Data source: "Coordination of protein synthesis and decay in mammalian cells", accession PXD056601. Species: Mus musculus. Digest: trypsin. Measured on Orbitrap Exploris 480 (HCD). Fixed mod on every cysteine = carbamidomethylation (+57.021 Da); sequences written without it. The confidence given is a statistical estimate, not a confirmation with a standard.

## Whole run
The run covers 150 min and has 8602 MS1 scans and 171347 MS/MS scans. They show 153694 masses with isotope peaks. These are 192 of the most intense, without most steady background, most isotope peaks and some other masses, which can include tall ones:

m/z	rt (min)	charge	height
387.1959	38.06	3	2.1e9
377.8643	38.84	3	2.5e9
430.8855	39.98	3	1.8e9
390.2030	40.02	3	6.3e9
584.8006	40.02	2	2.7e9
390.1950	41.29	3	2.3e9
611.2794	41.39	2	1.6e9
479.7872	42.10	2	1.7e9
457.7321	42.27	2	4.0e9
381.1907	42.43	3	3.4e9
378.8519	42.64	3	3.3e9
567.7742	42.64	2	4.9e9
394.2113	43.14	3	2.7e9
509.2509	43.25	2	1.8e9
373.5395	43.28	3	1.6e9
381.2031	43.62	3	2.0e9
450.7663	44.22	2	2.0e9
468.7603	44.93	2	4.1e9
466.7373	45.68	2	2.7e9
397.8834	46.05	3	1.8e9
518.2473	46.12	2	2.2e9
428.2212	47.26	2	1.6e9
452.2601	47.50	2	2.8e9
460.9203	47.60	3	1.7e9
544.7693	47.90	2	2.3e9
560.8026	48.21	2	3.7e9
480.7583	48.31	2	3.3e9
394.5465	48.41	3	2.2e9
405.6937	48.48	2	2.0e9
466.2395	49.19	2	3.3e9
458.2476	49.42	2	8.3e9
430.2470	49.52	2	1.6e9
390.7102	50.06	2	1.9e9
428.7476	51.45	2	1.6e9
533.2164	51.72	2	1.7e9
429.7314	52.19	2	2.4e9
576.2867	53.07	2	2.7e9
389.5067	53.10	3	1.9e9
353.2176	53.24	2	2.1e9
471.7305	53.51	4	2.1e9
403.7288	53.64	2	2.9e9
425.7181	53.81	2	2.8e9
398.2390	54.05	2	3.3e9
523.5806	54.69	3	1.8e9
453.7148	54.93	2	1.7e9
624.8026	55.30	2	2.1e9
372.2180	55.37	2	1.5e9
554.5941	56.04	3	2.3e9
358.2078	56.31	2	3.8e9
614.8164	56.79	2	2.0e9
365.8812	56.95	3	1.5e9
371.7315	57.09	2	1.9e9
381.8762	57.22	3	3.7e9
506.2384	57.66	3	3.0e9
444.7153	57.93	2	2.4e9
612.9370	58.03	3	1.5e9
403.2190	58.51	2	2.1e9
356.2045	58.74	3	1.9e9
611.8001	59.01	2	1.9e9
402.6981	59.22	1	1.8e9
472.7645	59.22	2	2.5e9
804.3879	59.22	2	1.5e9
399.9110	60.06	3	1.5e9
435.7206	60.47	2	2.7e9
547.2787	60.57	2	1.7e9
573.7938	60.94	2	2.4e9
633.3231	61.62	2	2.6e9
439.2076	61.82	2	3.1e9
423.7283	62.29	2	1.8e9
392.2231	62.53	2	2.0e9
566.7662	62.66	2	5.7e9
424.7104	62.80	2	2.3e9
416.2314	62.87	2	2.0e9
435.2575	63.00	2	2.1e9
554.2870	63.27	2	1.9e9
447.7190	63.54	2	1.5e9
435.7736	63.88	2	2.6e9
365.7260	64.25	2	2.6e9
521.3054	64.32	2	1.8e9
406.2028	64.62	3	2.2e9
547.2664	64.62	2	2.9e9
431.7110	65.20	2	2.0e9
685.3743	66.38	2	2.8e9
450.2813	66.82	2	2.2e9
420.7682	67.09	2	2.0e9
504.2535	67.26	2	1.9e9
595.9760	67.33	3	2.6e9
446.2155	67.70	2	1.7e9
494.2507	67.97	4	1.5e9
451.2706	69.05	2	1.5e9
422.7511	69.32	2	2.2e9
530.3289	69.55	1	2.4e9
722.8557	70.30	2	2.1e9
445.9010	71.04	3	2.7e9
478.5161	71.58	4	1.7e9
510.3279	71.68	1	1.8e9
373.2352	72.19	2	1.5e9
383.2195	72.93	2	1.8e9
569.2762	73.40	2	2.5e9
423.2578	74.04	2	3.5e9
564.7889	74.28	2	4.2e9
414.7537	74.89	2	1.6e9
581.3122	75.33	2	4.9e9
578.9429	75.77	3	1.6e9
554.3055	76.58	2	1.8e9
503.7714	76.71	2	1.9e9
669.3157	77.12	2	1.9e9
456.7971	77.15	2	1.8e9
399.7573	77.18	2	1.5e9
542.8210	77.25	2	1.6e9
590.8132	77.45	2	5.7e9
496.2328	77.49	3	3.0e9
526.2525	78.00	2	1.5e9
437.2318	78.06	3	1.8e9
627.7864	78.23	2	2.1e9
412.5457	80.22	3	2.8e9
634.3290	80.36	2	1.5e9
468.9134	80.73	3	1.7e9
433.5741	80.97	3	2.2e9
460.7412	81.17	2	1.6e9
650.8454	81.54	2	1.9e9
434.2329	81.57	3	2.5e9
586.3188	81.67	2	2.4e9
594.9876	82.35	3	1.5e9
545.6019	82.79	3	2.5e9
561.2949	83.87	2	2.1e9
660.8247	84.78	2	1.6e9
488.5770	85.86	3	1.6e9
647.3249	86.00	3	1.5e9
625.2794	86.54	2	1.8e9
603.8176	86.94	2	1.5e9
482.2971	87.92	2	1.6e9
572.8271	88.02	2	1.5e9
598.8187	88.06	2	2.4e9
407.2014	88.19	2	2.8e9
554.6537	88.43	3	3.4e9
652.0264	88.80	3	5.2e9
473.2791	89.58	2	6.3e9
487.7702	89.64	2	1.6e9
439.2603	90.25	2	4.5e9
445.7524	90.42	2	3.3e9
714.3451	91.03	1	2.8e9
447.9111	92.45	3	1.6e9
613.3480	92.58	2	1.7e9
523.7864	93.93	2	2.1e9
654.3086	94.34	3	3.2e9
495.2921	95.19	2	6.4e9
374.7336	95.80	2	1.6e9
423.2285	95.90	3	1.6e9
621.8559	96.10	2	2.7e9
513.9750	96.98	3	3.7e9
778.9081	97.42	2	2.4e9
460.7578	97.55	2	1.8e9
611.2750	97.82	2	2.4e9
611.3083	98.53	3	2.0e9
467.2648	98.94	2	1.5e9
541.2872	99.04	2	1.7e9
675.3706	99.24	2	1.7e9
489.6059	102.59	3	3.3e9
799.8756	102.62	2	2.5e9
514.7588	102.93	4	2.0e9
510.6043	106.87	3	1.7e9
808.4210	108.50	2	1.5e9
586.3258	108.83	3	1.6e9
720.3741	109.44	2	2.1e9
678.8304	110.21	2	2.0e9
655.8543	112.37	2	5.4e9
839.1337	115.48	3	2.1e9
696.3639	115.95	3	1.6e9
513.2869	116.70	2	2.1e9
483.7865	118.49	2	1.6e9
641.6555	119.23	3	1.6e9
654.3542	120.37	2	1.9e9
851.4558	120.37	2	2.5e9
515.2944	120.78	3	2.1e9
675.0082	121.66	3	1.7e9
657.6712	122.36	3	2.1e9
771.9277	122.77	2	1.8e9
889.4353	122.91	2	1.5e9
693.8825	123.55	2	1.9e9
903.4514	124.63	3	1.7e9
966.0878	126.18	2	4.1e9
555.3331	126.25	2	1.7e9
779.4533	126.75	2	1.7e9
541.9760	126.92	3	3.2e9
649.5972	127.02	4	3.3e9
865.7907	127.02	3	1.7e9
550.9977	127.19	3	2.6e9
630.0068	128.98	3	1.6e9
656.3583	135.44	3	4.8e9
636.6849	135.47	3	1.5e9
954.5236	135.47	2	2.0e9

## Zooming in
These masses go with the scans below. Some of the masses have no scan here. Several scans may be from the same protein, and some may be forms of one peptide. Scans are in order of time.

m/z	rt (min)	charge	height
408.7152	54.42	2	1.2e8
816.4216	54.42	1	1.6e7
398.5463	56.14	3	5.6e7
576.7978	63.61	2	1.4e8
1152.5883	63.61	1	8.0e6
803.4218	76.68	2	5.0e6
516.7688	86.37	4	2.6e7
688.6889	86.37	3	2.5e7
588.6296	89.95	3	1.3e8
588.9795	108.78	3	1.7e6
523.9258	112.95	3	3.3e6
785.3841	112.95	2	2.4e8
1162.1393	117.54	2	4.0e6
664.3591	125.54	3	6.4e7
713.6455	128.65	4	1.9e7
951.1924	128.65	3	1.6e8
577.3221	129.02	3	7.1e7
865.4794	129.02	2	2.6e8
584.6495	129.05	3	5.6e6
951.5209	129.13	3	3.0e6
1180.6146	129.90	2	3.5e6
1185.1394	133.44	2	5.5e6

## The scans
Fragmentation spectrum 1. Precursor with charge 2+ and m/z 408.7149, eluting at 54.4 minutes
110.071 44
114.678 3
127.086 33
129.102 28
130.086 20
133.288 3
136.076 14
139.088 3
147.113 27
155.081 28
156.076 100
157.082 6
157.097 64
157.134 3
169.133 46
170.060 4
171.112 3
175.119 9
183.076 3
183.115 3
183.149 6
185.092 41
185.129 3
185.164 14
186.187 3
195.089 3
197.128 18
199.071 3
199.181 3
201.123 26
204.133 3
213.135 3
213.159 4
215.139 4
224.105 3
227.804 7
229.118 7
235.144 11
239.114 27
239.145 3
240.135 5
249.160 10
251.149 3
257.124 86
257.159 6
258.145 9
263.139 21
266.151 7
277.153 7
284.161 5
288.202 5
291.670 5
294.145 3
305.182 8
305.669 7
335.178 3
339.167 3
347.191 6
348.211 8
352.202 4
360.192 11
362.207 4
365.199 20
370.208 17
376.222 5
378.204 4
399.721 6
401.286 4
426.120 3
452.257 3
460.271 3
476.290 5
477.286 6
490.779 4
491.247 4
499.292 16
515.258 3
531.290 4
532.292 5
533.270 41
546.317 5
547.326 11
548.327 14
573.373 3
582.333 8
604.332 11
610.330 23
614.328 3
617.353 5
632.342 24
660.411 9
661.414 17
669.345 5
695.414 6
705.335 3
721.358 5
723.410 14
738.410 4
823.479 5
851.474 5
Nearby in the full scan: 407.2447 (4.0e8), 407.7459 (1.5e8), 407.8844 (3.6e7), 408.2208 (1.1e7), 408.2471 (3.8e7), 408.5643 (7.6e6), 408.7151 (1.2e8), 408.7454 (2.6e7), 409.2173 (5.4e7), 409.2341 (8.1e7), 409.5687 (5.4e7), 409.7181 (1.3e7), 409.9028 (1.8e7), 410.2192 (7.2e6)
Marked peaks: y1 +H = 156.076 | y2 +T = 257.124 | y3 +I = 370.208 | y4 +Y = 533.270 | y5 +V = 632.342 | y6^2+ +P = 365.199 | b2 +SP = 185.092 | b3 +V = 284.161 | y2-H2O = 239.114 | y4-H2O = 515.258 | y5-H2O = 614.328 | b3-H2O = 266.151 | a2 = 157.097 | internal PV-CO = 169.133 | internal PV = 197.128 | internal IT = 215.139 | internal VY-CO = 235.144 | internal YI-CO = 249.160 | internal VY = 263.139 | internal YI = 277.153 | internal PVY = 360.192 | internal VYI = 376.222 | internal YIT = 378.204 | imm. H = 110.071 | imm. Y = 136.076 | y1 13C = 157.082
Assignment: SPVYITH, confident, 99%

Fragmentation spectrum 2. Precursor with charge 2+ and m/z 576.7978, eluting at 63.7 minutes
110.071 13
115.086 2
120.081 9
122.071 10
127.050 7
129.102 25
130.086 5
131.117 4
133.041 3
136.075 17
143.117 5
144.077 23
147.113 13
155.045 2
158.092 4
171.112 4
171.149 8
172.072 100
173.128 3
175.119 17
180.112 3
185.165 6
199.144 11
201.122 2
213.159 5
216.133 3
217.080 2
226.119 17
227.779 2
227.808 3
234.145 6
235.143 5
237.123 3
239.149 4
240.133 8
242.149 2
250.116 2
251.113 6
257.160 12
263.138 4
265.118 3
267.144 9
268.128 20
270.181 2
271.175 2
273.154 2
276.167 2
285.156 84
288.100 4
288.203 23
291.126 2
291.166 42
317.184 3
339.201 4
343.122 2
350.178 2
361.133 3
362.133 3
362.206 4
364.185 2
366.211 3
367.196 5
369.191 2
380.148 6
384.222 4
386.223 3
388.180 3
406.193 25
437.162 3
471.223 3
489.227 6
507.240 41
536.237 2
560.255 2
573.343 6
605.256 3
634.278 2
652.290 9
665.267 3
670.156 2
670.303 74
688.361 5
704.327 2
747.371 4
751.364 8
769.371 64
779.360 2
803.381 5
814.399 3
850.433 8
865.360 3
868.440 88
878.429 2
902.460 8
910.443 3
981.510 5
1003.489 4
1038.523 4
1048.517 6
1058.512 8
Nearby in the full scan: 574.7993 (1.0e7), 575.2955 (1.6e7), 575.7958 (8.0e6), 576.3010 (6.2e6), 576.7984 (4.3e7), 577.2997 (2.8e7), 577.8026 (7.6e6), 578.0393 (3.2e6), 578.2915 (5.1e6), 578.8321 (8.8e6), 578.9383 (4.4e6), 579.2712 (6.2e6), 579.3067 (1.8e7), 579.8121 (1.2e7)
Marked peaks: y1 +K = 147.113 | y2 +S = 234.145 | y3 +G = 291.166 | y4 +D = 406.193 | y5 +T = 507.240 | y6 +Y = 670.303 | y7 +V = 769.371 | y8 +V = 868.440 | b2 +NG = 172.072 | b3 +I = 285.156 | b4 +V = 384.222 | y1-H2O = 129.102 | y1-NH3 = 130.086 | y2-H2O = 216.133 | y3-H2O = 273.154 | y4-H2O = 388.180 | y5-H2O = 489.227 | y6-H2O = 652.290 | y7-H2O = 751.364 | y8-H2O = 850.433 | b2-NH3 = 155.045 | b3-H2O = 267.144 | b3-NH3 = 268.128 | b4-H2O = 366.211 | b4-NH3 = 367.196 | a2 = 144.077 | a3 = 257.160 | internal GI-CO = 143.117 | internal GI = 171.112 | internal VV-CO = 171.149 | internal IV-CO = 185.165 | internal VV = 199.144 | internal IV = 213.159 | internal TD = 217.080 | internal VY-CO = 235.143 | internal YT-CO = 237.123 | internal VY = 263.138 | internal YT = 265.118 | internal GIV = 270.181 | internal TDGS = 361.133 | internal VVY = 362.206 | internal VYT = 364.185 | imm. Y = 136.075
Assignment: NGIVVYTDGSK, confident, 99%

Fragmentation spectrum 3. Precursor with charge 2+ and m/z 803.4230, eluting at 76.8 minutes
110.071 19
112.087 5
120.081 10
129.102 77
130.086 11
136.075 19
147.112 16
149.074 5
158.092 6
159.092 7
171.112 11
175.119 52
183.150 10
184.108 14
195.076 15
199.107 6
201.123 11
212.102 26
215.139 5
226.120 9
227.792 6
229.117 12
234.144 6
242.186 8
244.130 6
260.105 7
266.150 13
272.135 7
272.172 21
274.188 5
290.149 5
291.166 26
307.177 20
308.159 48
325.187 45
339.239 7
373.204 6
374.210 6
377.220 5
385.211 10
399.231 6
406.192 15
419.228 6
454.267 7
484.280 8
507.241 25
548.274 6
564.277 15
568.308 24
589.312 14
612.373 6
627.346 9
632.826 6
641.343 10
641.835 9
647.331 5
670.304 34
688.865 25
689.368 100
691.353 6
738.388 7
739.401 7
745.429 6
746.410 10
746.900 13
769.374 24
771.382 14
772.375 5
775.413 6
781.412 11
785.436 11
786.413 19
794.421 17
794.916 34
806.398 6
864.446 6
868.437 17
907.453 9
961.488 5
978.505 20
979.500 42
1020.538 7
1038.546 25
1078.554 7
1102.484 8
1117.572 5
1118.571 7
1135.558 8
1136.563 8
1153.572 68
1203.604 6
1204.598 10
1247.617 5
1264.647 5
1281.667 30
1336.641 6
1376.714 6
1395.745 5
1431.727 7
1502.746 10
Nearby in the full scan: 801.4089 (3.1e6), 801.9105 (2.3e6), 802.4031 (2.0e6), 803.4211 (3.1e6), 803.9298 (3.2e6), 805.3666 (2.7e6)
Relative to scan 2, this peptide measures about 453.25 Da heavier. Shared peaks include that scan's y1, y2, y3, y4, y5, y6, y7 and y8.
Marked peaks: y1 +K = 147.112 | y2 +S = 234.144 | y3 +G = 291.166 | y4 +D = 406.192 | y5 +T = 507.241 | y6 +Y = 670.304 | y7 +V = 769.374 | y8 +V = 868.437 | y10 +GI = 1038.546 | y11 +N(+0.98) = 1153.572 | y12 +K = 1281.667 | y12^2+ = 641.343 | y14^2+ +PL = 746.410 | b2 +NP = 212.102 | b3 +L = 325.187 | b5 +KN(+0.98) = 568.308 | y1-H2O = 129.102 | y1-NH3 = 130.086 | y10-H2O = 1020.538 | y11-H2O = 1135.558 | y12-NH3 = 1264.647 | y12-NH3^2+ = 632.826 | y13-NH3^2+ = 689.368 | b2-NH3 = 195.076 | b3-H2O = 307.177 | b3-NH3 = 308.159 | a2 = 184.108 | precursor-H2O^2+ = 794.421 | precursor-NH3^2+ = 794.916 | internal GI = 171.112 | internal LK = 242.186 | internal KN(+0.98) = 244.130 | internal PLK = 339.239 | internal N(+0.98)GIV = 385.211 | internal PLKN(+0.98) = 454.267 | imm. Y = 136.075 | y11-H2O 13C = 1136.563
Assignment: NPLKN(+0.98)GIVVYTDGSK, confident, 99%

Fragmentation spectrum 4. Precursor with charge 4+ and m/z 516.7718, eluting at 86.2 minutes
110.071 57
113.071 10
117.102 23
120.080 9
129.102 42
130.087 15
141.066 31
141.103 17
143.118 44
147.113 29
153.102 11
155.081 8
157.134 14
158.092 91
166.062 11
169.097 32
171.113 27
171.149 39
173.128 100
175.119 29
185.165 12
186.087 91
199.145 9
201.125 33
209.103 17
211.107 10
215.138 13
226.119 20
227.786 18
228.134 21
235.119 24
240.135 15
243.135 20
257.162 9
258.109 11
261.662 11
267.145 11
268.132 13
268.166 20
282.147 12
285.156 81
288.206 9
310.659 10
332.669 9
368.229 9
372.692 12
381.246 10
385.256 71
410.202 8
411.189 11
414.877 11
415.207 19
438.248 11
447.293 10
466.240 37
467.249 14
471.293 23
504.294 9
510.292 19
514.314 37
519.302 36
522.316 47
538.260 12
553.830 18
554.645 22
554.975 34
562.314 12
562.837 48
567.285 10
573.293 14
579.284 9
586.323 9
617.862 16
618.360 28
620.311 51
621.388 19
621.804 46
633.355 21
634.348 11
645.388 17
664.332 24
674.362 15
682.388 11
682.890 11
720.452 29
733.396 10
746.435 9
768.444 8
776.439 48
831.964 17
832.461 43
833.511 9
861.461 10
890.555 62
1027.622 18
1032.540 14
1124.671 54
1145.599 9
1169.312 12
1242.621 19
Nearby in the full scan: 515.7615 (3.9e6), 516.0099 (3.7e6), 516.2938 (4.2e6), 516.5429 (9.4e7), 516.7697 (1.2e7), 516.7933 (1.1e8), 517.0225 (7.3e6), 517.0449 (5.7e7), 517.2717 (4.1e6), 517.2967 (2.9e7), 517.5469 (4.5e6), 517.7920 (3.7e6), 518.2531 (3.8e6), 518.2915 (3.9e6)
Marked peaks: y1 +K = 147.113 | y4 +KAT = 447.293 | y5 +D = 562.314 | y6 +A = 633.355 | y7 +L = 746.435 | y8 +D = 861.461 | y11 +LGN = 1145.599 | y13^2+ +MA = 674.362 | b2 +AH = 209.103 | b5 +SGL = 466.240 | b6^2+ +P = 282.147 | b7 +G = 620.311 | b7^2+ = 310.659 | b11 = 1032.540 | y1-H2O = 129.102 | y1-NH3 = 130.087 | imm. H = 110.071
Assignment: AHSGLPGPMALGNDLADKATK, fairly confident, 90%

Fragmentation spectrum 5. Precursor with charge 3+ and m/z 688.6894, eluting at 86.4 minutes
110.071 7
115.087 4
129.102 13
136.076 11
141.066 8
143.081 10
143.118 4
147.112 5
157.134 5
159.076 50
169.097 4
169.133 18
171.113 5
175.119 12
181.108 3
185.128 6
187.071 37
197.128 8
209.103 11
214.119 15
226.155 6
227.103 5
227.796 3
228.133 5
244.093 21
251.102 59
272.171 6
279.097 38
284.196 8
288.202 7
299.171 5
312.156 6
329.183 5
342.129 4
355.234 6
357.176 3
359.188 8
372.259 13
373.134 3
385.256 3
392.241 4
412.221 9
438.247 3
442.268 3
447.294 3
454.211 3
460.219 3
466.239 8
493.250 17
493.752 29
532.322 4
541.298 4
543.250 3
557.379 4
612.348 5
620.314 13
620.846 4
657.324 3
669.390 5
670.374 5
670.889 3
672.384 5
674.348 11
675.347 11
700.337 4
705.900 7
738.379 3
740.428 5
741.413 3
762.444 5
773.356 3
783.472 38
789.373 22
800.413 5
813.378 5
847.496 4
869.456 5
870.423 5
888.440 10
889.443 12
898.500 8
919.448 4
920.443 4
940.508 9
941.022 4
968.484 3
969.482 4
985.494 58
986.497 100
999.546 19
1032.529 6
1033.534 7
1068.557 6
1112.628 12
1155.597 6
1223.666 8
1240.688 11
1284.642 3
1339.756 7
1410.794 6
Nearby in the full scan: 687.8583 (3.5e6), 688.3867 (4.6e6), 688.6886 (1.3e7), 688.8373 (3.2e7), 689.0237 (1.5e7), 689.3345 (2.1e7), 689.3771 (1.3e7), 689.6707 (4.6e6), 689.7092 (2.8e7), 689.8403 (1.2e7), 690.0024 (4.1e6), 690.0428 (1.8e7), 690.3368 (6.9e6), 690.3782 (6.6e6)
The same neutral mass as scan 4, at another charge and at about the same time. Shared peaks include scan 4's b2, b5, b7, b11, y1, y4 and y13^2+.
Marked peaks: y1 +K = 147.112 | y4 +KAT = 447.294 | y13^2+ = 674.348 | b2 +AH = 209.103 | b5 +SGL = 466.239 | b7 +PG = 620.314 | b8^2+ +P = 359.188 | b10 +MA = 919.448 | b10^2+ = 460.219 | b11 +L = 1032.529 | y1-H2O = 129.102 | a2 = 181.108 | a5 = 438.247 | imm. H = 110.071 | b11 13C = 1033.534
Assignment: AHSGLPGPMALGNDLADKATK, fairly confident, 90%

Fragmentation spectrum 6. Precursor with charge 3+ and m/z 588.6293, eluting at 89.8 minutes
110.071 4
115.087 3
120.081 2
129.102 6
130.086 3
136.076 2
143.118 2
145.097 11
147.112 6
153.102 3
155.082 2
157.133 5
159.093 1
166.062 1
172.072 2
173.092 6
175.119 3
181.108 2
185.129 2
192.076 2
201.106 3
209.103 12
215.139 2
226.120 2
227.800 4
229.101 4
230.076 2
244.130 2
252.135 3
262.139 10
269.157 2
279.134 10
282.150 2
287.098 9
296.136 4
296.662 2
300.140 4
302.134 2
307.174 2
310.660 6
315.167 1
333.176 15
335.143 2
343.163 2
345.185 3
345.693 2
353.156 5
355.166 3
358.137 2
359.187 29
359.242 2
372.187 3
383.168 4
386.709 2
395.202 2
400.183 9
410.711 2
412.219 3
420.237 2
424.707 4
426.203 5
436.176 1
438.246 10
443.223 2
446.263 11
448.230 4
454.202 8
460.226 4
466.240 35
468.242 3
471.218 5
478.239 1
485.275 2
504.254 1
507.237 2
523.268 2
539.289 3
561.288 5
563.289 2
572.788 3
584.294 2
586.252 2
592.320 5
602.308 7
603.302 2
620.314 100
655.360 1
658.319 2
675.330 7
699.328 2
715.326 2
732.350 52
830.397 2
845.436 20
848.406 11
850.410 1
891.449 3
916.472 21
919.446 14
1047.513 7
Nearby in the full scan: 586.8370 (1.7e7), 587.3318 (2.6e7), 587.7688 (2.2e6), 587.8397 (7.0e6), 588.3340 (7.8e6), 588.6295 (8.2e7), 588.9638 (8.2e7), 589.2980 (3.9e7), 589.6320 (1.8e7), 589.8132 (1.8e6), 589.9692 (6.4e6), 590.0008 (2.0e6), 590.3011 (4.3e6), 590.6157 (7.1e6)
Compared with scan 5, the neutral mass is about 300.18 Da lighter. Recurring here: scan 5's b2, b5, b7, b8^2+, b10, b10^2+ and y1.
Marked peaks: y1 +K = 147.112 | y2 +D = 262.139 | y3 +A = 333.176 | y4 +L = 446.263 | y5 +D = 561.288 | y6 +N = 675.330 | y7 +G = 732.350 | y8 +L = 845.436 | y9 +A = 916.472 | y10 +M = 1047.513 | y11^2+ +P = 572.788 | b2 +AH = 209.103 | b3 +S = 296.136 | b4 +G = 353.156 | b5 +L = 466.240 | b6 +P = 563.289 | b6^2+ = 282.150 | b7 +G = 620.314 | b7^2+ = 310.660 | b8^2+ +P = 359.187 | b9 +M = 848.406 | b9^2+ = 424.707 | b10 +A = 919.446 | b10^2+ = 460.226 | y1-H2O = 129.102 | y1-NH3 = 130.086 | y2-H2O = 244.130 | y3-H2O = 315.167 | y7-NH3 = 715.326 | b4-H2O = 335.143 | b5-H2O = 448.230 | b9-H2O = 830.397 | a2 = 181.108 | a5 = 438.246 | a7 = 592.320 | a10 = 891.449 | internal PG = 155.082 | internal AL-CO = 157.133 | internal GN = 172.072 | internal AL = 185.129 | internal PM-CO = 201.106 | internal PM = 229.101 | internal ND = 230.076 | internal PGP = 252.135 | internal GND = 287.098 | internal NDL = 343.163 | internal HSGL = 395.202 | internal LGND = 400.183 | imm. H = 110.071
Assignment: AHSGLPGPMALGNDLADK, confident, 99%

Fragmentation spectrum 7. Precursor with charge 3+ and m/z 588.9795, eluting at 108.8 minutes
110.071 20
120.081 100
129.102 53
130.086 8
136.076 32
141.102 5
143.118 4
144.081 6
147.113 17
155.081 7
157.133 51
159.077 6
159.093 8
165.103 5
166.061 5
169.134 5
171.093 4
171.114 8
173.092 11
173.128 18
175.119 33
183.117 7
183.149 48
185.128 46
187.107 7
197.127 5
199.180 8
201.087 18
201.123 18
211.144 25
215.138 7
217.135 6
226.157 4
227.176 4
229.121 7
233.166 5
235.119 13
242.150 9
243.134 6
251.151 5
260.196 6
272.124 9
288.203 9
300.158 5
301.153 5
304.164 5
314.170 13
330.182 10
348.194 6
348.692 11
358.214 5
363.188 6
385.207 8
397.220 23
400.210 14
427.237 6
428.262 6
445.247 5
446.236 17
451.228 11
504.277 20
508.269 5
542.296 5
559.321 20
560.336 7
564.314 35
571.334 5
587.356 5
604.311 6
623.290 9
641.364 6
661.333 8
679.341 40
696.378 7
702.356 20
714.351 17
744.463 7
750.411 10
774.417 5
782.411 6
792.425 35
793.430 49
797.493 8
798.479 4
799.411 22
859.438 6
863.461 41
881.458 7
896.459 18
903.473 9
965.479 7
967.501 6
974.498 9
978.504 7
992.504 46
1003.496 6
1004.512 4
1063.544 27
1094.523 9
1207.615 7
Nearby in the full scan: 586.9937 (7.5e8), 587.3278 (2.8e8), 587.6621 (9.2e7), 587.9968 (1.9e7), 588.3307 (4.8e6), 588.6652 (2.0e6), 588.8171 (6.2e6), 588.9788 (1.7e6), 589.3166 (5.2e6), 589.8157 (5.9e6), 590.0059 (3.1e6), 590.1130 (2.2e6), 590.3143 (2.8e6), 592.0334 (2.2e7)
Marked peaks: y1 +R = 175.119 | y4 +SSP = 446.236 | y5 +I = 559.321 | y6 +H = 696.378 | y6^2+ = 348.692 | y7 +P = 793.430 | y7^2+ = 397.220 | y9 +GD = 965.479 | y10 +E = 1094.523 | y11 +L = 1207.615 | y11^2+ = 604.311 | b2 +PL = 211.144 | b3 +F = 358.214 | b4 +S = 445.247 | y5-NH3 = 542.296 | b4-H2O = 427.237 | a2 = 183.149 | internal SSP = 272.124 | internal LEG = 300.158 | internal LFS-H2O = 330.182 | internal LFS = 348.194 | internal ISSP = 385.207 | imm. H = 110.071 | imm. F = 120.081
Assignment: PLFSILEGDPHISSPR, confident, 99%

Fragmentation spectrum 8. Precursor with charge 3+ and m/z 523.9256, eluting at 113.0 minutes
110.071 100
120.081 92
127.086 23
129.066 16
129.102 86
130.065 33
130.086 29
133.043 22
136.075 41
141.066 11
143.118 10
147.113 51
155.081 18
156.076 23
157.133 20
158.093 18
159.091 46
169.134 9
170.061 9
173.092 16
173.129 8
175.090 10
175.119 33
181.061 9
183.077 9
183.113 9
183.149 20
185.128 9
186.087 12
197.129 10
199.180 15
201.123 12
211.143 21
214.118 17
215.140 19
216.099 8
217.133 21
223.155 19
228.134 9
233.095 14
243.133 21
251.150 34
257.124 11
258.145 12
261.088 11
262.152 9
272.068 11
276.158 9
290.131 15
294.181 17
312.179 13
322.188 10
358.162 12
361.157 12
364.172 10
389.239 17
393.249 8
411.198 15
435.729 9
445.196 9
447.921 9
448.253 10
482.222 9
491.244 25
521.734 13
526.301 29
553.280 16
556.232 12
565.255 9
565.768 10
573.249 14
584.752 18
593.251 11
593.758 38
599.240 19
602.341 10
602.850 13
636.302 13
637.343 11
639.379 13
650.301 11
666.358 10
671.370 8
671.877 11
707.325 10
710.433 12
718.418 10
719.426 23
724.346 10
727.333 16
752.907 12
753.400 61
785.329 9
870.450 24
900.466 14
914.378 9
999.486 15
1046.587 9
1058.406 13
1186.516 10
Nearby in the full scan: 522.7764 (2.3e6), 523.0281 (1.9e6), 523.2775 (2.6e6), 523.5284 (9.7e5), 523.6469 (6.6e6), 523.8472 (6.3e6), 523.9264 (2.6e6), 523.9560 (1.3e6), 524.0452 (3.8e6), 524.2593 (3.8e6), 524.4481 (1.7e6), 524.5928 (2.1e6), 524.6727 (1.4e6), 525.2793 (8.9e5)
Marked peaks: y1 +K = 147.113 | y2 +F = 294.181 | y3 +V = 393.249 | y3^2+ = 197.129 | y4 +C = 553.280 | y5 +L = 666.358 | y6 +S = 753.400 | y7 +F = 900.466 | b2 +IE = 243.133 | b3 +D = 358.162 | b4 +S = 445.196 | b5 +Q = 573.249 | y1-H2O = 129.102 | y1-NH3 = 130.086 | b5-NH3 = 556.232 | b9-H2O = 999.486 | a2 = 215.140 | imm. F = 120.081 | imm. C(cam) = 133.043
Assignment: IEDSQPFSLCVFK, confident, 99%
Likely interfering peptide: KPDRDDWESGLNAMECALHLEK (5+), giving y3 = 389.239 | y4 = 526.301 | y5 = 639.379 | b6 = 727.333 | y7 = 870.450 | b10 = 1186.516

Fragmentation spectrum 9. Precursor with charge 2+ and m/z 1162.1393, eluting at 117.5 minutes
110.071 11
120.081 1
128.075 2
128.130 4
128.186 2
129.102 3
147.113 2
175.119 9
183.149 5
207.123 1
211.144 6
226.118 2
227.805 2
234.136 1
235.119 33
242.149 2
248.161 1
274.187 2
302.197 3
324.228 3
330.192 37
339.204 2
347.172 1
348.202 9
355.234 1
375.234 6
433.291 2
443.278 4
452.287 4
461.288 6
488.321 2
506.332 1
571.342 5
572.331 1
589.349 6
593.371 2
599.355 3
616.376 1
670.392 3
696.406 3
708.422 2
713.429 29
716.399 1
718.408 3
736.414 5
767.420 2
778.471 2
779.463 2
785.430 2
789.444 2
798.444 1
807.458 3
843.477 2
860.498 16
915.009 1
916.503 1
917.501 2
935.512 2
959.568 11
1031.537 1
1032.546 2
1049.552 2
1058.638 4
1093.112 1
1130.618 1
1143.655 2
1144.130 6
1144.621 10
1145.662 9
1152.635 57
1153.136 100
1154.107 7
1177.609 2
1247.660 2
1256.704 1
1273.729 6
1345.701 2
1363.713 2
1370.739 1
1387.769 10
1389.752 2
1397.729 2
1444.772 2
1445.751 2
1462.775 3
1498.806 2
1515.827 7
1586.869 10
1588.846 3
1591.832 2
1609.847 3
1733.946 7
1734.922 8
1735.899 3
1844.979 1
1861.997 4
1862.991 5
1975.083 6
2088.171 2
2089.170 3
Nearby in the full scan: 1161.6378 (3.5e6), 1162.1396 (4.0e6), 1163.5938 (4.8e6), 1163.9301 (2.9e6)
Marked peaks: y1 +R = 175.119 | y2 +V = 274.187 | y3 +T = 375.234 | y4 +I = 488.321 | y5 +Q = 616.376 | y6 +P = 713.429 | y7 +F = 860.498 | y8 +V = 959.568 | y9 +V = 1058.638 | y10 +S = 1145.662 | y11 +Q = 1273.729 | y12 +N = 1387.769 | y13 +Q = 1515.827 | y14 +A = 1586.869 | y15 +F = 1733.946 | y16 +Q = 1861.997 | y17 +L = 1975.083 | y18 +I = 2088.171 | y19^2+ +P = 1093.112 | b2 +HP = 235.119 | b3 +I = 348.202 | b4 +L = 461.288 | b5 +Q = 589.349 | b6 +F = 736.414 | b7 +A = 807.458 | b8 +Q = 935.512 | b9 +N = 1049.552 | b10 +Q = 1177.609 | b12 +SV = 1363.713 | b13 +V = 1462.775 | b14 +F = 1609.847 | y5-NH3 = 599.355 | y6-NH3 = 696.406 | y7-NH3 = 843.477 | y11-NH3 = 1256.704 | y12-NH3 = 1370.739 | y13-NH3 = 1498.806 | y14-NH3^2+ = 785.430 | y16-NH3 = 1844.979 | b3-H2O = 330.192 | b4-H2O = 443.278 | b5-H2O = 571.342 | b6-H2O = 718.408 | b7-H2O = 789.444 | b8-H2O = 917.501 | b9-H2O = 1031.537 | b12-H2O = 1345.701 | b13-H2O = 1444.772 | b13-NH3 = 1445.751 | b14-H2O = 1591.832 | a2 = 207.123 | a4 = 433.291 | a6 = 708.422 | precursor-H2O^2+ = 1152.635 | precursor-NH3^2+ = 1153.136 | internal PI-CO = 183.149 | internal PI = 211.144 | internal PQ = 226.118 | internal LQ = 242.149 | internal PIL = 324.228 | internal PQI = 339.204 | internal QFA = 347.172 | internal ILQ = 355.234 | internal PILQ = 452.287 | internal PILQFA = 670.392 | imm. H = 110.071 | imm. F = 120.081 | b9-H2O 13C = 1032.546 | y16 13C = 1862.991 | y18 13C = 2089.170
Assignment: HPILQFAQNQSVVFPQITVR with an M+1 precursor, confident, 99%

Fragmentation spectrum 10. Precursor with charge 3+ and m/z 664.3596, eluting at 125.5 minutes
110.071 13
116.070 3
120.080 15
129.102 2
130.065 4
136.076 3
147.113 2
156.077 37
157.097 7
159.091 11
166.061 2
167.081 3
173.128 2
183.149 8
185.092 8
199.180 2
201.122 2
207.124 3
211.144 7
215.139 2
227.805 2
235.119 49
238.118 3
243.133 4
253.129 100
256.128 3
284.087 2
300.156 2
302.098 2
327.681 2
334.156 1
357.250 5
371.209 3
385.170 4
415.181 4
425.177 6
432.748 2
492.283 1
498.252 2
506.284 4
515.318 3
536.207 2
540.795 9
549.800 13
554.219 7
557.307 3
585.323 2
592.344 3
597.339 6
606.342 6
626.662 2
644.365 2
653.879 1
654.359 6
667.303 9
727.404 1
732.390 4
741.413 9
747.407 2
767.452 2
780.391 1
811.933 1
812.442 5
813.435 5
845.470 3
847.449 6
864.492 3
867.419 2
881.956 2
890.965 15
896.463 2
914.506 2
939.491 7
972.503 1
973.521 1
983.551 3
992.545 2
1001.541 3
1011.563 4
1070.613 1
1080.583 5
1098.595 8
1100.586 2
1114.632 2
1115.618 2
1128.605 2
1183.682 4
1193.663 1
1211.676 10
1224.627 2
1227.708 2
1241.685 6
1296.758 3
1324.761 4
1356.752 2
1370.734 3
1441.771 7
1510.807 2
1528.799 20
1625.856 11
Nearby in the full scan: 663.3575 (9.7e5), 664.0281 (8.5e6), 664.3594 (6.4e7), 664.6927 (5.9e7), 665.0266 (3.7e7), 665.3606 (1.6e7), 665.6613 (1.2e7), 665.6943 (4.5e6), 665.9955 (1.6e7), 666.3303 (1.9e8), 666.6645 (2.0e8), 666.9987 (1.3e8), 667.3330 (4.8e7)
Marked peaks: y1 +H = 156.077 | y2 +P = 253.129 | y4 +GD = 425.177 | y5 +E = 554.219 | y6 +L = 667.303 | y6^2+ = 334.156 | y7 +I = 780.391 | y8 +S = 867.419 | y11 +PLF = 1224.627 | y13^2+ +LR = 747.407 | y14^2+ +E = 811.933 | y15^2+ +A = 847.449 | y16^2+ +S = 890.965 | y17^2+ +P = 939.491 | y17^3+ = 626.662 | b2 +IP = 211.144 | b5 +SAE = 498.252 | b8 +LRP = 864.492 | b8^2+ = 432.748 | b11 +LFS = 1211.676 | b11^2+ = 606.342 | b12 +I = 1324.761 | y2-H2O = 235.119 | y5-H2O = 536.207 | y16-H2O^2+ = 881.956 | b11-H2O = 1193.663 | b11-H2O^2+ = 597.339 | b12-H2O^2+ = 653.879 | a2 = 183.149 | a11 = 1183.682 | a12 = 1296.758 | internal PS-CO = 157.097 | internal PS-H2O = 167.081 | internal SI-CO = 173.128 | internal PS = 185.092 | internal SI = 201.122 | internal EL-CO = 215.139 | internal PSA-H2O = 238.118 | internal EL = 243.133 | internal PSA = 256.128 | internal EGD-H2O = 284.087 | internal LEG = 300.156 | internal EGD = 302.098 | internal PSAE = 385.170 | internal LEGD = 415.181 | internal PSAELR = 654.359 | imm. H = 110.071 | imm. F = 120.080
Assignment: IPSAELRPLFSILEGDPH, fairly confident, 95%

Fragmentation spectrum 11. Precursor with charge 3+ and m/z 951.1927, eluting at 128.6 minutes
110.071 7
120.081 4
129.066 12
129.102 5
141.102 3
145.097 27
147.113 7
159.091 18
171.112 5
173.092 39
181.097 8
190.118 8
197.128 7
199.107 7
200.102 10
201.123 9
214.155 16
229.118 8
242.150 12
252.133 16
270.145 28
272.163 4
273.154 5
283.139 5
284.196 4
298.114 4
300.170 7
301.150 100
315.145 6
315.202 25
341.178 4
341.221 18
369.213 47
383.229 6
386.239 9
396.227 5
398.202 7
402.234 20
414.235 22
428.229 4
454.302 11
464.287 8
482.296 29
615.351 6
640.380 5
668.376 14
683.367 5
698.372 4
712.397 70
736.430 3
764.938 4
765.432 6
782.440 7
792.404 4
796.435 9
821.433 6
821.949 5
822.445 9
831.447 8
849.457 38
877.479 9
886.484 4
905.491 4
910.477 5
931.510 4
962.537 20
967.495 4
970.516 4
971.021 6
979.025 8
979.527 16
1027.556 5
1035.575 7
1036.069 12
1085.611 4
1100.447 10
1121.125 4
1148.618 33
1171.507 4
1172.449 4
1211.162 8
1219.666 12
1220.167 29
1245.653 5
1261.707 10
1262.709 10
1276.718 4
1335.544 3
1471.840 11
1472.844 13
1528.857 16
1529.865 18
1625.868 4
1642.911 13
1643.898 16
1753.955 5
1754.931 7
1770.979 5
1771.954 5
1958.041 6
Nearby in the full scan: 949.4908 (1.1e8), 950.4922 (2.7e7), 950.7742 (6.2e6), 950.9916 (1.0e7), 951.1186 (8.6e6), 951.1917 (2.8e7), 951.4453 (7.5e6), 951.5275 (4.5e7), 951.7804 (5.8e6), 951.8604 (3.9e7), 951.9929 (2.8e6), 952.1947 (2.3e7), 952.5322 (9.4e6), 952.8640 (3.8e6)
Marked peaks: y1 +K = 147.113 | y3 +PA = 315.202 | y4 +S = 402.234 | y6 +NV = 615.351 | y7 +P = 712.397 | y8 +H = 849.457 | y9 +I = 962.537 | y10 +W = 1148.618 | y11 +L = 1261.707 | y13 +PL = 1471.840 | y13^2+ = 736.430 | y14 +G = 1528.857 | y14^2+ = 764.938 | y15 +N = 1642.911 | y15^2+ = 821.949 | y16 +Q = 1770.979 | y17^2+ +W = 979.025 | y18^2+ +L = 1035.575 | y22^2+ = 1219.666 | b2 +TA = 173.092 | b3 +Q = 301.150 | b4 +L = 414.235 | b7 +PTA = 683.367 | b8 +V = 782.440 | y1-H2O = 129.102 | y2-NH3 = 201.123 | y5-H2O^2+ = 242.150 | y8-H2O = 831.447 | y15-NH3 = 1625.868 | y16-NH3 = 1753.955 | y16-NH3^2+ = 877.479 | y17-NH3^2+ = 970.516 | y22-NH3^2+ = 1211.162 | b3-H2O = 283.139 | b4-H2O = 396.227 | a2 = 145.097 | a3 = 273.154 | a4 = 386.239 | internal AV = 171.112 | internal PT-H2O = 181.097 | internal PT = 199.107 | internal AQ = 200.102 | internal PTA-H2O = 252.133 | internal PTA = 270.145 | internal AVL = 284.196 | internal LW = 300.170 | internal WQ = 315.145 | internal PTAV = 369.213 | internal LPTA = 383.229 | internal PNVS = 398.202 | internal LWQ = 428.229 | internal PTAVL = 482.296 | internal PTAVLW = 668.376 | imm. H = 110.071 | imm. W = 159.091 | y14^2+ 13C = 765.432 | y17-NH3^2+ 13C = 971.021 | y17^2+ 13C = 979.527 | y18^2+ 13C = 1036.069 | y22^2+ 13C = 1220.167 | y11 13C = 1262.709 | y13 13C = 1472.844 | y14 13C = 1529.865
Assignment: TAQLPTAVLWQNGPLLWIHPNVSPAK, confident, 99%

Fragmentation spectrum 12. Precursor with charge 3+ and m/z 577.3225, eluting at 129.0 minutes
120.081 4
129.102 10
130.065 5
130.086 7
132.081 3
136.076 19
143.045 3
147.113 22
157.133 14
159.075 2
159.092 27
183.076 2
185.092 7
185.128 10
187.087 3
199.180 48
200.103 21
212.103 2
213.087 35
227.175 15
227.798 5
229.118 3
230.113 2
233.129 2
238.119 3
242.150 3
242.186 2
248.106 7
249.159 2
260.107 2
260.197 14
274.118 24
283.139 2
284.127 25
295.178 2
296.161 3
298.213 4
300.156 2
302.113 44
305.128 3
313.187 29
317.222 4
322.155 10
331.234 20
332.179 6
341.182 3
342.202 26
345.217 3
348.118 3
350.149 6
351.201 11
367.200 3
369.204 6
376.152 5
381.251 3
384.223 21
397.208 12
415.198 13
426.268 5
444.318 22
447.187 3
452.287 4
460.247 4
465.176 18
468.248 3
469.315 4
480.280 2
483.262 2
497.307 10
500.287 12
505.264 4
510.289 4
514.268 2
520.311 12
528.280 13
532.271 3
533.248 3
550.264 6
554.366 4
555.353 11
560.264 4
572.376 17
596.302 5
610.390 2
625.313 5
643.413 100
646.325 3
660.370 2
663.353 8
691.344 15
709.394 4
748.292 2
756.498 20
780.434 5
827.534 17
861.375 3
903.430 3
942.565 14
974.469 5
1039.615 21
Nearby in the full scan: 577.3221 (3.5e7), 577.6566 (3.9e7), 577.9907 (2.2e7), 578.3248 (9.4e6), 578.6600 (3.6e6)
Marked peaks: y1 +K = 147.113 | y2 +L = 260.197 | y3 +A = 331.234 | y4 +L = 444.318 | y5 +Q = 572.376 | y6 +A = 643.413 | y7 +I = 756.498 | y8 +A = 827.534 | y9 +D = 942.565 | y10 +P = 1039.615 | y10^2+ = 520.311 | b2 +II = 227.175 | b3 +D = 342.202 | b4 +W = 528.280 | b5 +Y = 691.344 | b7 +PD = 903.430 | b8 +A = 974.469 | y1-H2O = 129.102 | y1-NH3 = 130.086 | y2-H2O = 242.186 | y5-NH3 = 555.353 | a2 = 199.180 | a4 = 500.287 | a5 = 663.353 | internal AI-CO = 157.133 | internal PD-CO = 185.092 | internal AI = 185.128 | internal AQ = 200.103 | internal PD = 213.087 | internal ID = 229.118 | internal QL = 242.150 | internal DW-CO = 274.118 | internal LAL = 298.213 | internal DAI = 300.156 | internal DW = 302.113 | internal IAQ = 313.187 | internal WY-CO = 322.155 | internal WY = 350.149 | internal YPD = 376.152 | internal AIAQ = 384.223 | internal PDAI = 397.208 | internal IDW = 415.198 | internal IAQL = 426.268 | internal YPDA = 447.187 | internal DWY = 465.176 | internal PDAIA = 468.248 | internal PDAIAQ = 596.302 | imm. Y = 136.076 | imm. W = 159.092
Assignment: IIDWYPDAIAQLALK, confident, 99%

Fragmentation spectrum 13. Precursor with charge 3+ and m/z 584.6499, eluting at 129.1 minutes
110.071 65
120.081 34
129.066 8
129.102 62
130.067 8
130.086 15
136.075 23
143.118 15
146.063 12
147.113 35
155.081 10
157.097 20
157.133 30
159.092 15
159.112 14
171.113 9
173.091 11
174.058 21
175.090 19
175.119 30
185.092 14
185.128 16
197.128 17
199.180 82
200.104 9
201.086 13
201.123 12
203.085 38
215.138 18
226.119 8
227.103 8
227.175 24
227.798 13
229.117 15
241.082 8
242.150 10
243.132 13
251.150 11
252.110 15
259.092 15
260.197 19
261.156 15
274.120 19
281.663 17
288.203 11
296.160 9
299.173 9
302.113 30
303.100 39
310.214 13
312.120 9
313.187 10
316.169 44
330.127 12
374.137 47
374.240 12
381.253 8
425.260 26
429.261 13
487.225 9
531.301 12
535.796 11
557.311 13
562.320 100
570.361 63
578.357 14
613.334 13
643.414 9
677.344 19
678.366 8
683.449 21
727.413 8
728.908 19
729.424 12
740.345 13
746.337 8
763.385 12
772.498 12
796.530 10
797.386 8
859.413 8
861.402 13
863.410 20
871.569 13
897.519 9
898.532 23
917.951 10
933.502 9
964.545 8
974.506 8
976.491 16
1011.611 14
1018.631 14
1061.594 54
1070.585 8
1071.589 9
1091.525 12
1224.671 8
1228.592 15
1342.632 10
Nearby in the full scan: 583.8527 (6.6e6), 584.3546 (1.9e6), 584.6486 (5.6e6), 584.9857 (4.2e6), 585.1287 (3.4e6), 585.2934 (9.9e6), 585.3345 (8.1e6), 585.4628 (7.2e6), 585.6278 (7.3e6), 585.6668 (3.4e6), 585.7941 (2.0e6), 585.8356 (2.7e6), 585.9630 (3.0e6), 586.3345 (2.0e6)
Relative to scan 12, this peptide measures about 21.98 Da heavier. Shared peaks include scan 12's b2, y1, y2 and y6. Moved by the same mass, divided by the ion's charge: scan 12's y9 to 964.545, y10 to 1061.594, y10^2+ to 531.301.
Marked peaks: y1 +K = 147.113 | y2 +L = 260.197 | y6 = 643.414 | y9 +D(+21.98)AI = 964.545 | y10 +P = 1061.594 | y10^2+ = 531.301 | y13^2+ +DWY = 763.385 | b2 +II = 227.175 | y1-H2O = 129.102 | y1-NH3 = 130.086 | b9-H2O = 1091.525 | a2 = 199.180 | imm. Y = 136.075 | imm. W = 159.092
Assignment: IIDWYPDAIAQLALK, carrying a sodium ion in place of a proton (+21.982 Da) at an undetermined site, leaning, 75%

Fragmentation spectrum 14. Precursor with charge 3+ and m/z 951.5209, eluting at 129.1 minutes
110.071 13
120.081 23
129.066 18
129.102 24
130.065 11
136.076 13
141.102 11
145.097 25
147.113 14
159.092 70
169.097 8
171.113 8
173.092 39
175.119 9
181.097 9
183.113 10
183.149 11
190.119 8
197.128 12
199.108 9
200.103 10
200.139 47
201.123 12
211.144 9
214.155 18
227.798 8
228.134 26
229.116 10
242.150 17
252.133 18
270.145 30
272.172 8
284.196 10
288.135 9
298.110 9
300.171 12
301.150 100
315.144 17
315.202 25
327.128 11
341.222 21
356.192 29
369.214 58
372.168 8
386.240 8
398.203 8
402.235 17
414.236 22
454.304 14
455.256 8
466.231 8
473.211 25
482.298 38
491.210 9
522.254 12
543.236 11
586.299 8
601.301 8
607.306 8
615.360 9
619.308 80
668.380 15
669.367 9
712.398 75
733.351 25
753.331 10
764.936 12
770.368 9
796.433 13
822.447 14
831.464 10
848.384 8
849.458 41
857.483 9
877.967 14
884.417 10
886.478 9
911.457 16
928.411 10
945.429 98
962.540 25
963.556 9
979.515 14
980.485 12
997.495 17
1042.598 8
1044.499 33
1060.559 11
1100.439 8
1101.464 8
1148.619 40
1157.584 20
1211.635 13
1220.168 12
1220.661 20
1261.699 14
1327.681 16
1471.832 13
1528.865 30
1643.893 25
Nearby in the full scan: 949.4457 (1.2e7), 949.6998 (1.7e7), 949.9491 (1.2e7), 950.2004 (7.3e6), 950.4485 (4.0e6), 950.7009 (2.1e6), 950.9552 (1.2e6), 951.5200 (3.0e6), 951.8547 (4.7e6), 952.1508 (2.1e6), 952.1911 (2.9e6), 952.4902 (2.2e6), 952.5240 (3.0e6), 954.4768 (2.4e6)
Compared with scan 11, this peptide measures about 0.98 Da heavier. Shared peaks include scan 11's y7, y8, y9, y10, y11, y13, y14 and y14^2+. Moved by the same mass, divided by the ion's charge: that scan's y15 to 1643.893, y15^2+ to 822.447, y17^2+ to 979.515, y22^2+ to 1220.168.
Marked peaks: y1 +K = 147.113 | y3 +PA = 315.202 | y4 +S = 402.235 | y7 +PNV = 712.398 | y8 +H = 849.458 | y9 +I = 962.540 | y10 +W = 1148.619 | y11 +L = 1261.699 | y13 +PL = 1471.832 | y14 +G = 1528.865 | y14^2+ = 764.936 | y15 +N(+0.98) = 1643.893 | y15^2+ = 822.447 | y16^2+ +Q = 886.478 | y17^2+ +W = 979.515 | y22^2+ = 1220.168 | b2 +TA = 173.092 | b3 +Q = 301.150 | b4 +L = 414.236 | y1-H2O = 129.102 | y2-H2O = 200.139 | y2-NH3 = 201.123 | y5-H2O^2+ = 242.150 | y16-NH3^2+ = 877.967 | y22-NH3^2+ = 1211.635 | a2 = 145.097 | a4 = 386.240 | internal PTA-H2O = 252.133 | internal PTA = 270.145 | internal AVL = 284.196 | internal PTAV = 369.214 | internal PNVS = 398.203 | internal PTAVL = 482.298 | internal PTAVLW = 668.380 | imm. H = 110.071 | imm. W = 159.092 | y22^2+ 13C = 1220.661
Assignment: TAQLPTAVLWQN(+0.98)GPLLWIHPNVSPAK, confident, 99%

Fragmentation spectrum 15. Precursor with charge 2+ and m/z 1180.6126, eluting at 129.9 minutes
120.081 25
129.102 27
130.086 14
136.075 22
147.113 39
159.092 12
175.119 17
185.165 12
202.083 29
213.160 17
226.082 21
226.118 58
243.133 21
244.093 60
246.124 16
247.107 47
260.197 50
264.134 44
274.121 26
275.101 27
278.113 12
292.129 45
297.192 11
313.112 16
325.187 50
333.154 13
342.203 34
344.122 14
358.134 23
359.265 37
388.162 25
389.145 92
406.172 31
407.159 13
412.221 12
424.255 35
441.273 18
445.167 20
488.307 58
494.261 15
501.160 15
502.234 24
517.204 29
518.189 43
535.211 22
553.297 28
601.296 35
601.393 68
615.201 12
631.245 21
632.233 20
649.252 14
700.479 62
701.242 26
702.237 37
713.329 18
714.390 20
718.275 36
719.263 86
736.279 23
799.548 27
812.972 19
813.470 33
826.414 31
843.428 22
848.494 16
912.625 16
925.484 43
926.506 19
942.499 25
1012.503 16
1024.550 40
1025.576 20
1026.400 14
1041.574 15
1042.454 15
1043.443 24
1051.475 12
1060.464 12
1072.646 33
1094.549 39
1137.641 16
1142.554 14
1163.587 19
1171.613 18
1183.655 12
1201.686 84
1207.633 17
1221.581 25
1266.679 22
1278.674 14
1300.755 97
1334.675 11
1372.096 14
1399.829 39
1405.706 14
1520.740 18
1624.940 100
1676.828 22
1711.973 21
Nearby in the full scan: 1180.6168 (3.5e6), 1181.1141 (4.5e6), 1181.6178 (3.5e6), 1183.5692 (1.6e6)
Marked peaks: y1 +K = 147.113 | y2 +L = 260.197 | y3 +V = 359.265 | y4 +E = 488.307 | y5 +L = 601.393 | y8 +LVV = 912.625 | y9 +C = 1072.646 | y10 +E = 1201.686 | y11 +V = 1300.755 | y12 +V = 1399.829 | y14 +PQ = 1624.940 | y14^2+ = 812.972 | y15 +S = 1711.973 | b2 +QY = 292.129 | b3 +N = 406.172 | b4 +E = 535.211 | b5 +N = 649.252 | b6 +S = 736.279 | b9 +PQV = 1060.464 | y1-H2O = 129.102 | y1-NH3 = 130.086 | b2-H2O = 274.121 | b2-NH3 = 275.101 | b3-H2O = 388.162 | b3-NH3 = 389.145 | b4-H2O = 517.204 | b4-NH3 = 518.189 | b5-H2O = 631.245 | b5-NH3 = 632.233 | b6-H2O = 718.275 | b6-NH3 = 719.263 | b9-H2O = 1042.454 | b9-NH3 = 1043.443 | a2 = 264.134 | precursor-H2O^2+ = 1171.613 | internal LV-CO = 185.165 | internal NS = 202.083 | internal LV = 213.160 | internal NE-H2O = 226.082 | internal PQ = 226.118 | internal LE = 243.133 | internal NE = 244.093 | internal YN = 278.113 | internal PQV = 325.187 | internal VLE = 342.203 | internal NEN = 358.134 | internal YNE = 407.159 | internal SPQV = 412.221 | internal PQVV = 424.255 | internal VVLE = 441.273 | internal NENS = 445.167 | internal VECL = 502.234 | internal PQVVE = 553.297 | internal PQVVEC = 713.329 | imm. Y = 136.075 | y14^2+ 13C = 813.470
Assignment: QYNENSPQVVECLVVLEVLK, confident, 99%

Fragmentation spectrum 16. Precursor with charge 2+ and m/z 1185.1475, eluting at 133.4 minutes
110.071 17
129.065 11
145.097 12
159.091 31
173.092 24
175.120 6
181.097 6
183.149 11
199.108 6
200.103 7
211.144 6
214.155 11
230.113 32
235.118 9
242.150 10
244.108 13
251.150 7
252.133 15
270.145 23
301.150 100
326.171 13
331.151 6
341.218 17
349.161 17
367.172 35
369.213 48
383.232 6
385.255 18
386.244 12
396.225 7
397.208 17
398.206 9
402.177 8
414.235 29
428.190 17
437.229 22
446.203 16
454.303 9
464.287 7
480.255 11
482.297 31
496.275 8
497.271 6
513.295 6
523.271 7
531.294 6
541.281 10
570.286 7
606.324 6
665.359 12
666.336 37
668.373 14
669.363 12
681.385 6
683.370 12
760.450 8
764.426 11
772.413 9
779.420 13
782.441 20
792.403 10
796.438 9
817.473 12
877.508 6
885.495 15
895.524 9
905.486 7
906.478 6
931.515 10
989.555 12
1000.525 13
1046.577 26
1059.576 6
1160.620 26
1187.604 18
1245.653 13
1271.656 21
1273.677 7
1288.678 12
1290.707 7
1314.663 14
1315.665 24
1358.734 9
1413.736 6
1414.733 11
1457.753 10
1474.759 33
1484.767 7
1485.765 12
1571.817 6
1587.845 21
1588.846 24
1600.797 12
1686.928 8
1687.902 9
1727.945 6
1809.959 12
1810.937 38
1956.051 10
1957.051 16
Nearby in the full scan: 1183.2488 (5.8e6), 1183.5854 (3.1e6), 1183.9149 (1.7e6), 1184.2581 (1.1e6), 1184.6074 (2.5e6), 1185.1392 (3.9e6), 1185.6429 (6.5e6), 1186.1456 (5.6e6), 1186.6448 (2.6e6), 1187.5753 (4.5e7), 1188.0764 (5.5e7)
Relative to scan 11, the neutral mass is about 482.28 Da lighter. Shared peaks include scan 11's b2, b3, b4, b7 and b8. Shifted by that mass: that scan's y8 to 367.172 (y3 here), y9 to 480.255 (y4 here), y10 to 666.336 (y5 here), y11 to 779.420 (y6 here), y13 to 989.555 (y8 here).
Marked peaks: y2 +PN = 230.113 | y3 +H = 367.172 | y4 +I = 480.255 | y5 +W = 666.336 | y6 +L = 779.420 | y8 +PL = 989.555 | y9 +G = 1046.577 | y10 +N = 1160.620 | y11 +Q = 1288.678 | y12 +W = 1474.759 | y13 +L = 1587.845 | y17 = 1956.051 | b2 +TA = 173.092 | b3 +Q = 301.150 | b4 +L = 414.235 | b7 +PTA = 683.370 | b8 +V = 782.441 | b9 +L = 895.524 | y3-H2O = 349.161 | y11-NH3 = 1271.656 | b4-H2O = 396.225 | b4-NH3 = 397.208 | b7-H2O = 665.359 | b8-H2O = 764.426 | b9-H2O = 877.508 | a2 = 145.097 | internal PT-H2O = 181.097 | internal LP-CO = 183.149 | internal PT = 199.108 | internal AQ = 200.103 | internal LP = 211.144 | internal QL-CO = 214.155 | internal HP = 235.118 | internal QL = 242.150 | internal IH = 251.150 | internal PTA-H2O = 252.133 | internal PTA = 270.145 | internal PTAV = 369.213 | internal LPTA = 383.232 | internal WIH = 437.229 | internal PTAVL = 482.297 | internal PTAVLW = 668.373 | internal PLLWIH = 760.450 | imm. H = 110.071 | imm. W = 159.091 | y13 13C = 1588.846 | y17 13C = 1957.051
Assignment: TAQLPTAVLWQNGPLLWIHPN, confident, 99%

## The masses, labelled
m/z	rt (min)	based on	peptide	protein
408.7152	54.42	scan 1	SPVYITH	gag-pol
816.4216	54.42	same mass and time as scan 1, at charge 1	SPVYITH	gag-pol
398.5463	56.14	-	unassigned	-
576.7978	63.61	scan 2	NGIVVYTDGSK	gag-pol
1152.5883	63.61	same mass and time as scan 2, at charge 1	NGIVVYTDGSK	gag-pol
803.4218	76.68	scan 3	NPLKN(+0.98)GIVVYTDGSK	gag-pol
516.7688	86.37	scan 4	AHSGLPGPMALGNDLADKATK	gag-pol
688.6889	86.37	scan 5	AHSGLPGPMALGNDLADKATK	gag-pol
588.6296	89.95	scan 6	AHSGLPGPMALGNDLADK	gag-pol
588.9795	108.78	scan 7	PLFSILEGDPHISSPR	gag-pol
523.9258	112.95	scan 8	IEDSQPFSLCVFK	gag-pol
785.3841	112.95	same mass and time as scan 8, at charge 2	IEDSQPFSLCVFK	gag-pol
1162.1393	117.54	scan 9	HPILQFAQNQSVVFPQITVR with an M+1 precursor	gag-pol
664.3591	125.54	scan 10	IPSAELRPLFSILEGDPH	gag-pol
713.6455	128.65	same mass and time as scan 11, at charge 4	TAQLPTAVLWQNGPLLWIHPNVSPAK	gag-pol
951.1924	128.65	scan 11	TAQLPTAVLWQNGPLLWIHPNVSPAK	gag-pol
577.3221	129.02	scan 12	IIDWYPDAIAQLALK	gag-pol
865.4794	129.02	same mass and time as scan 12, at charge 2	IIDWYPDAIAQLALK	gag-pol
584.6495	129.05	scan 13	IIDWYPDAIAQLALK with a sodium ion in place of a proton (+21.982 Da); the site is not settled (uncertain)	gag-pol, if the peptide is right
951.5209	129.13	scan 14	TAQLPTAVLWQN(+0.98)GPLLWIHPNVSPAK	gag-pol
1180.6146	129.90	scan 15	QYNENSPQVVECLVVLEVLK	gag-pol
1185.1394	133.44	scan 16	TAQLPTAVLWQNGPLLWIHPN	gag-pol

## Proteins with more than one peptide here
- Scans 1, 2, 3, 4, 5, 6, 7, 8, 9, 10, 11, 12, 14, 15 and 16: 13 peptides of Putative gag-pol protein (gag-pol, Q1W5W7). These scans cover residues 451-473, 498-551, 604-638, 654-673, 723-729 and 732-752 of its 1067 residues. Scan 13 may belong here too.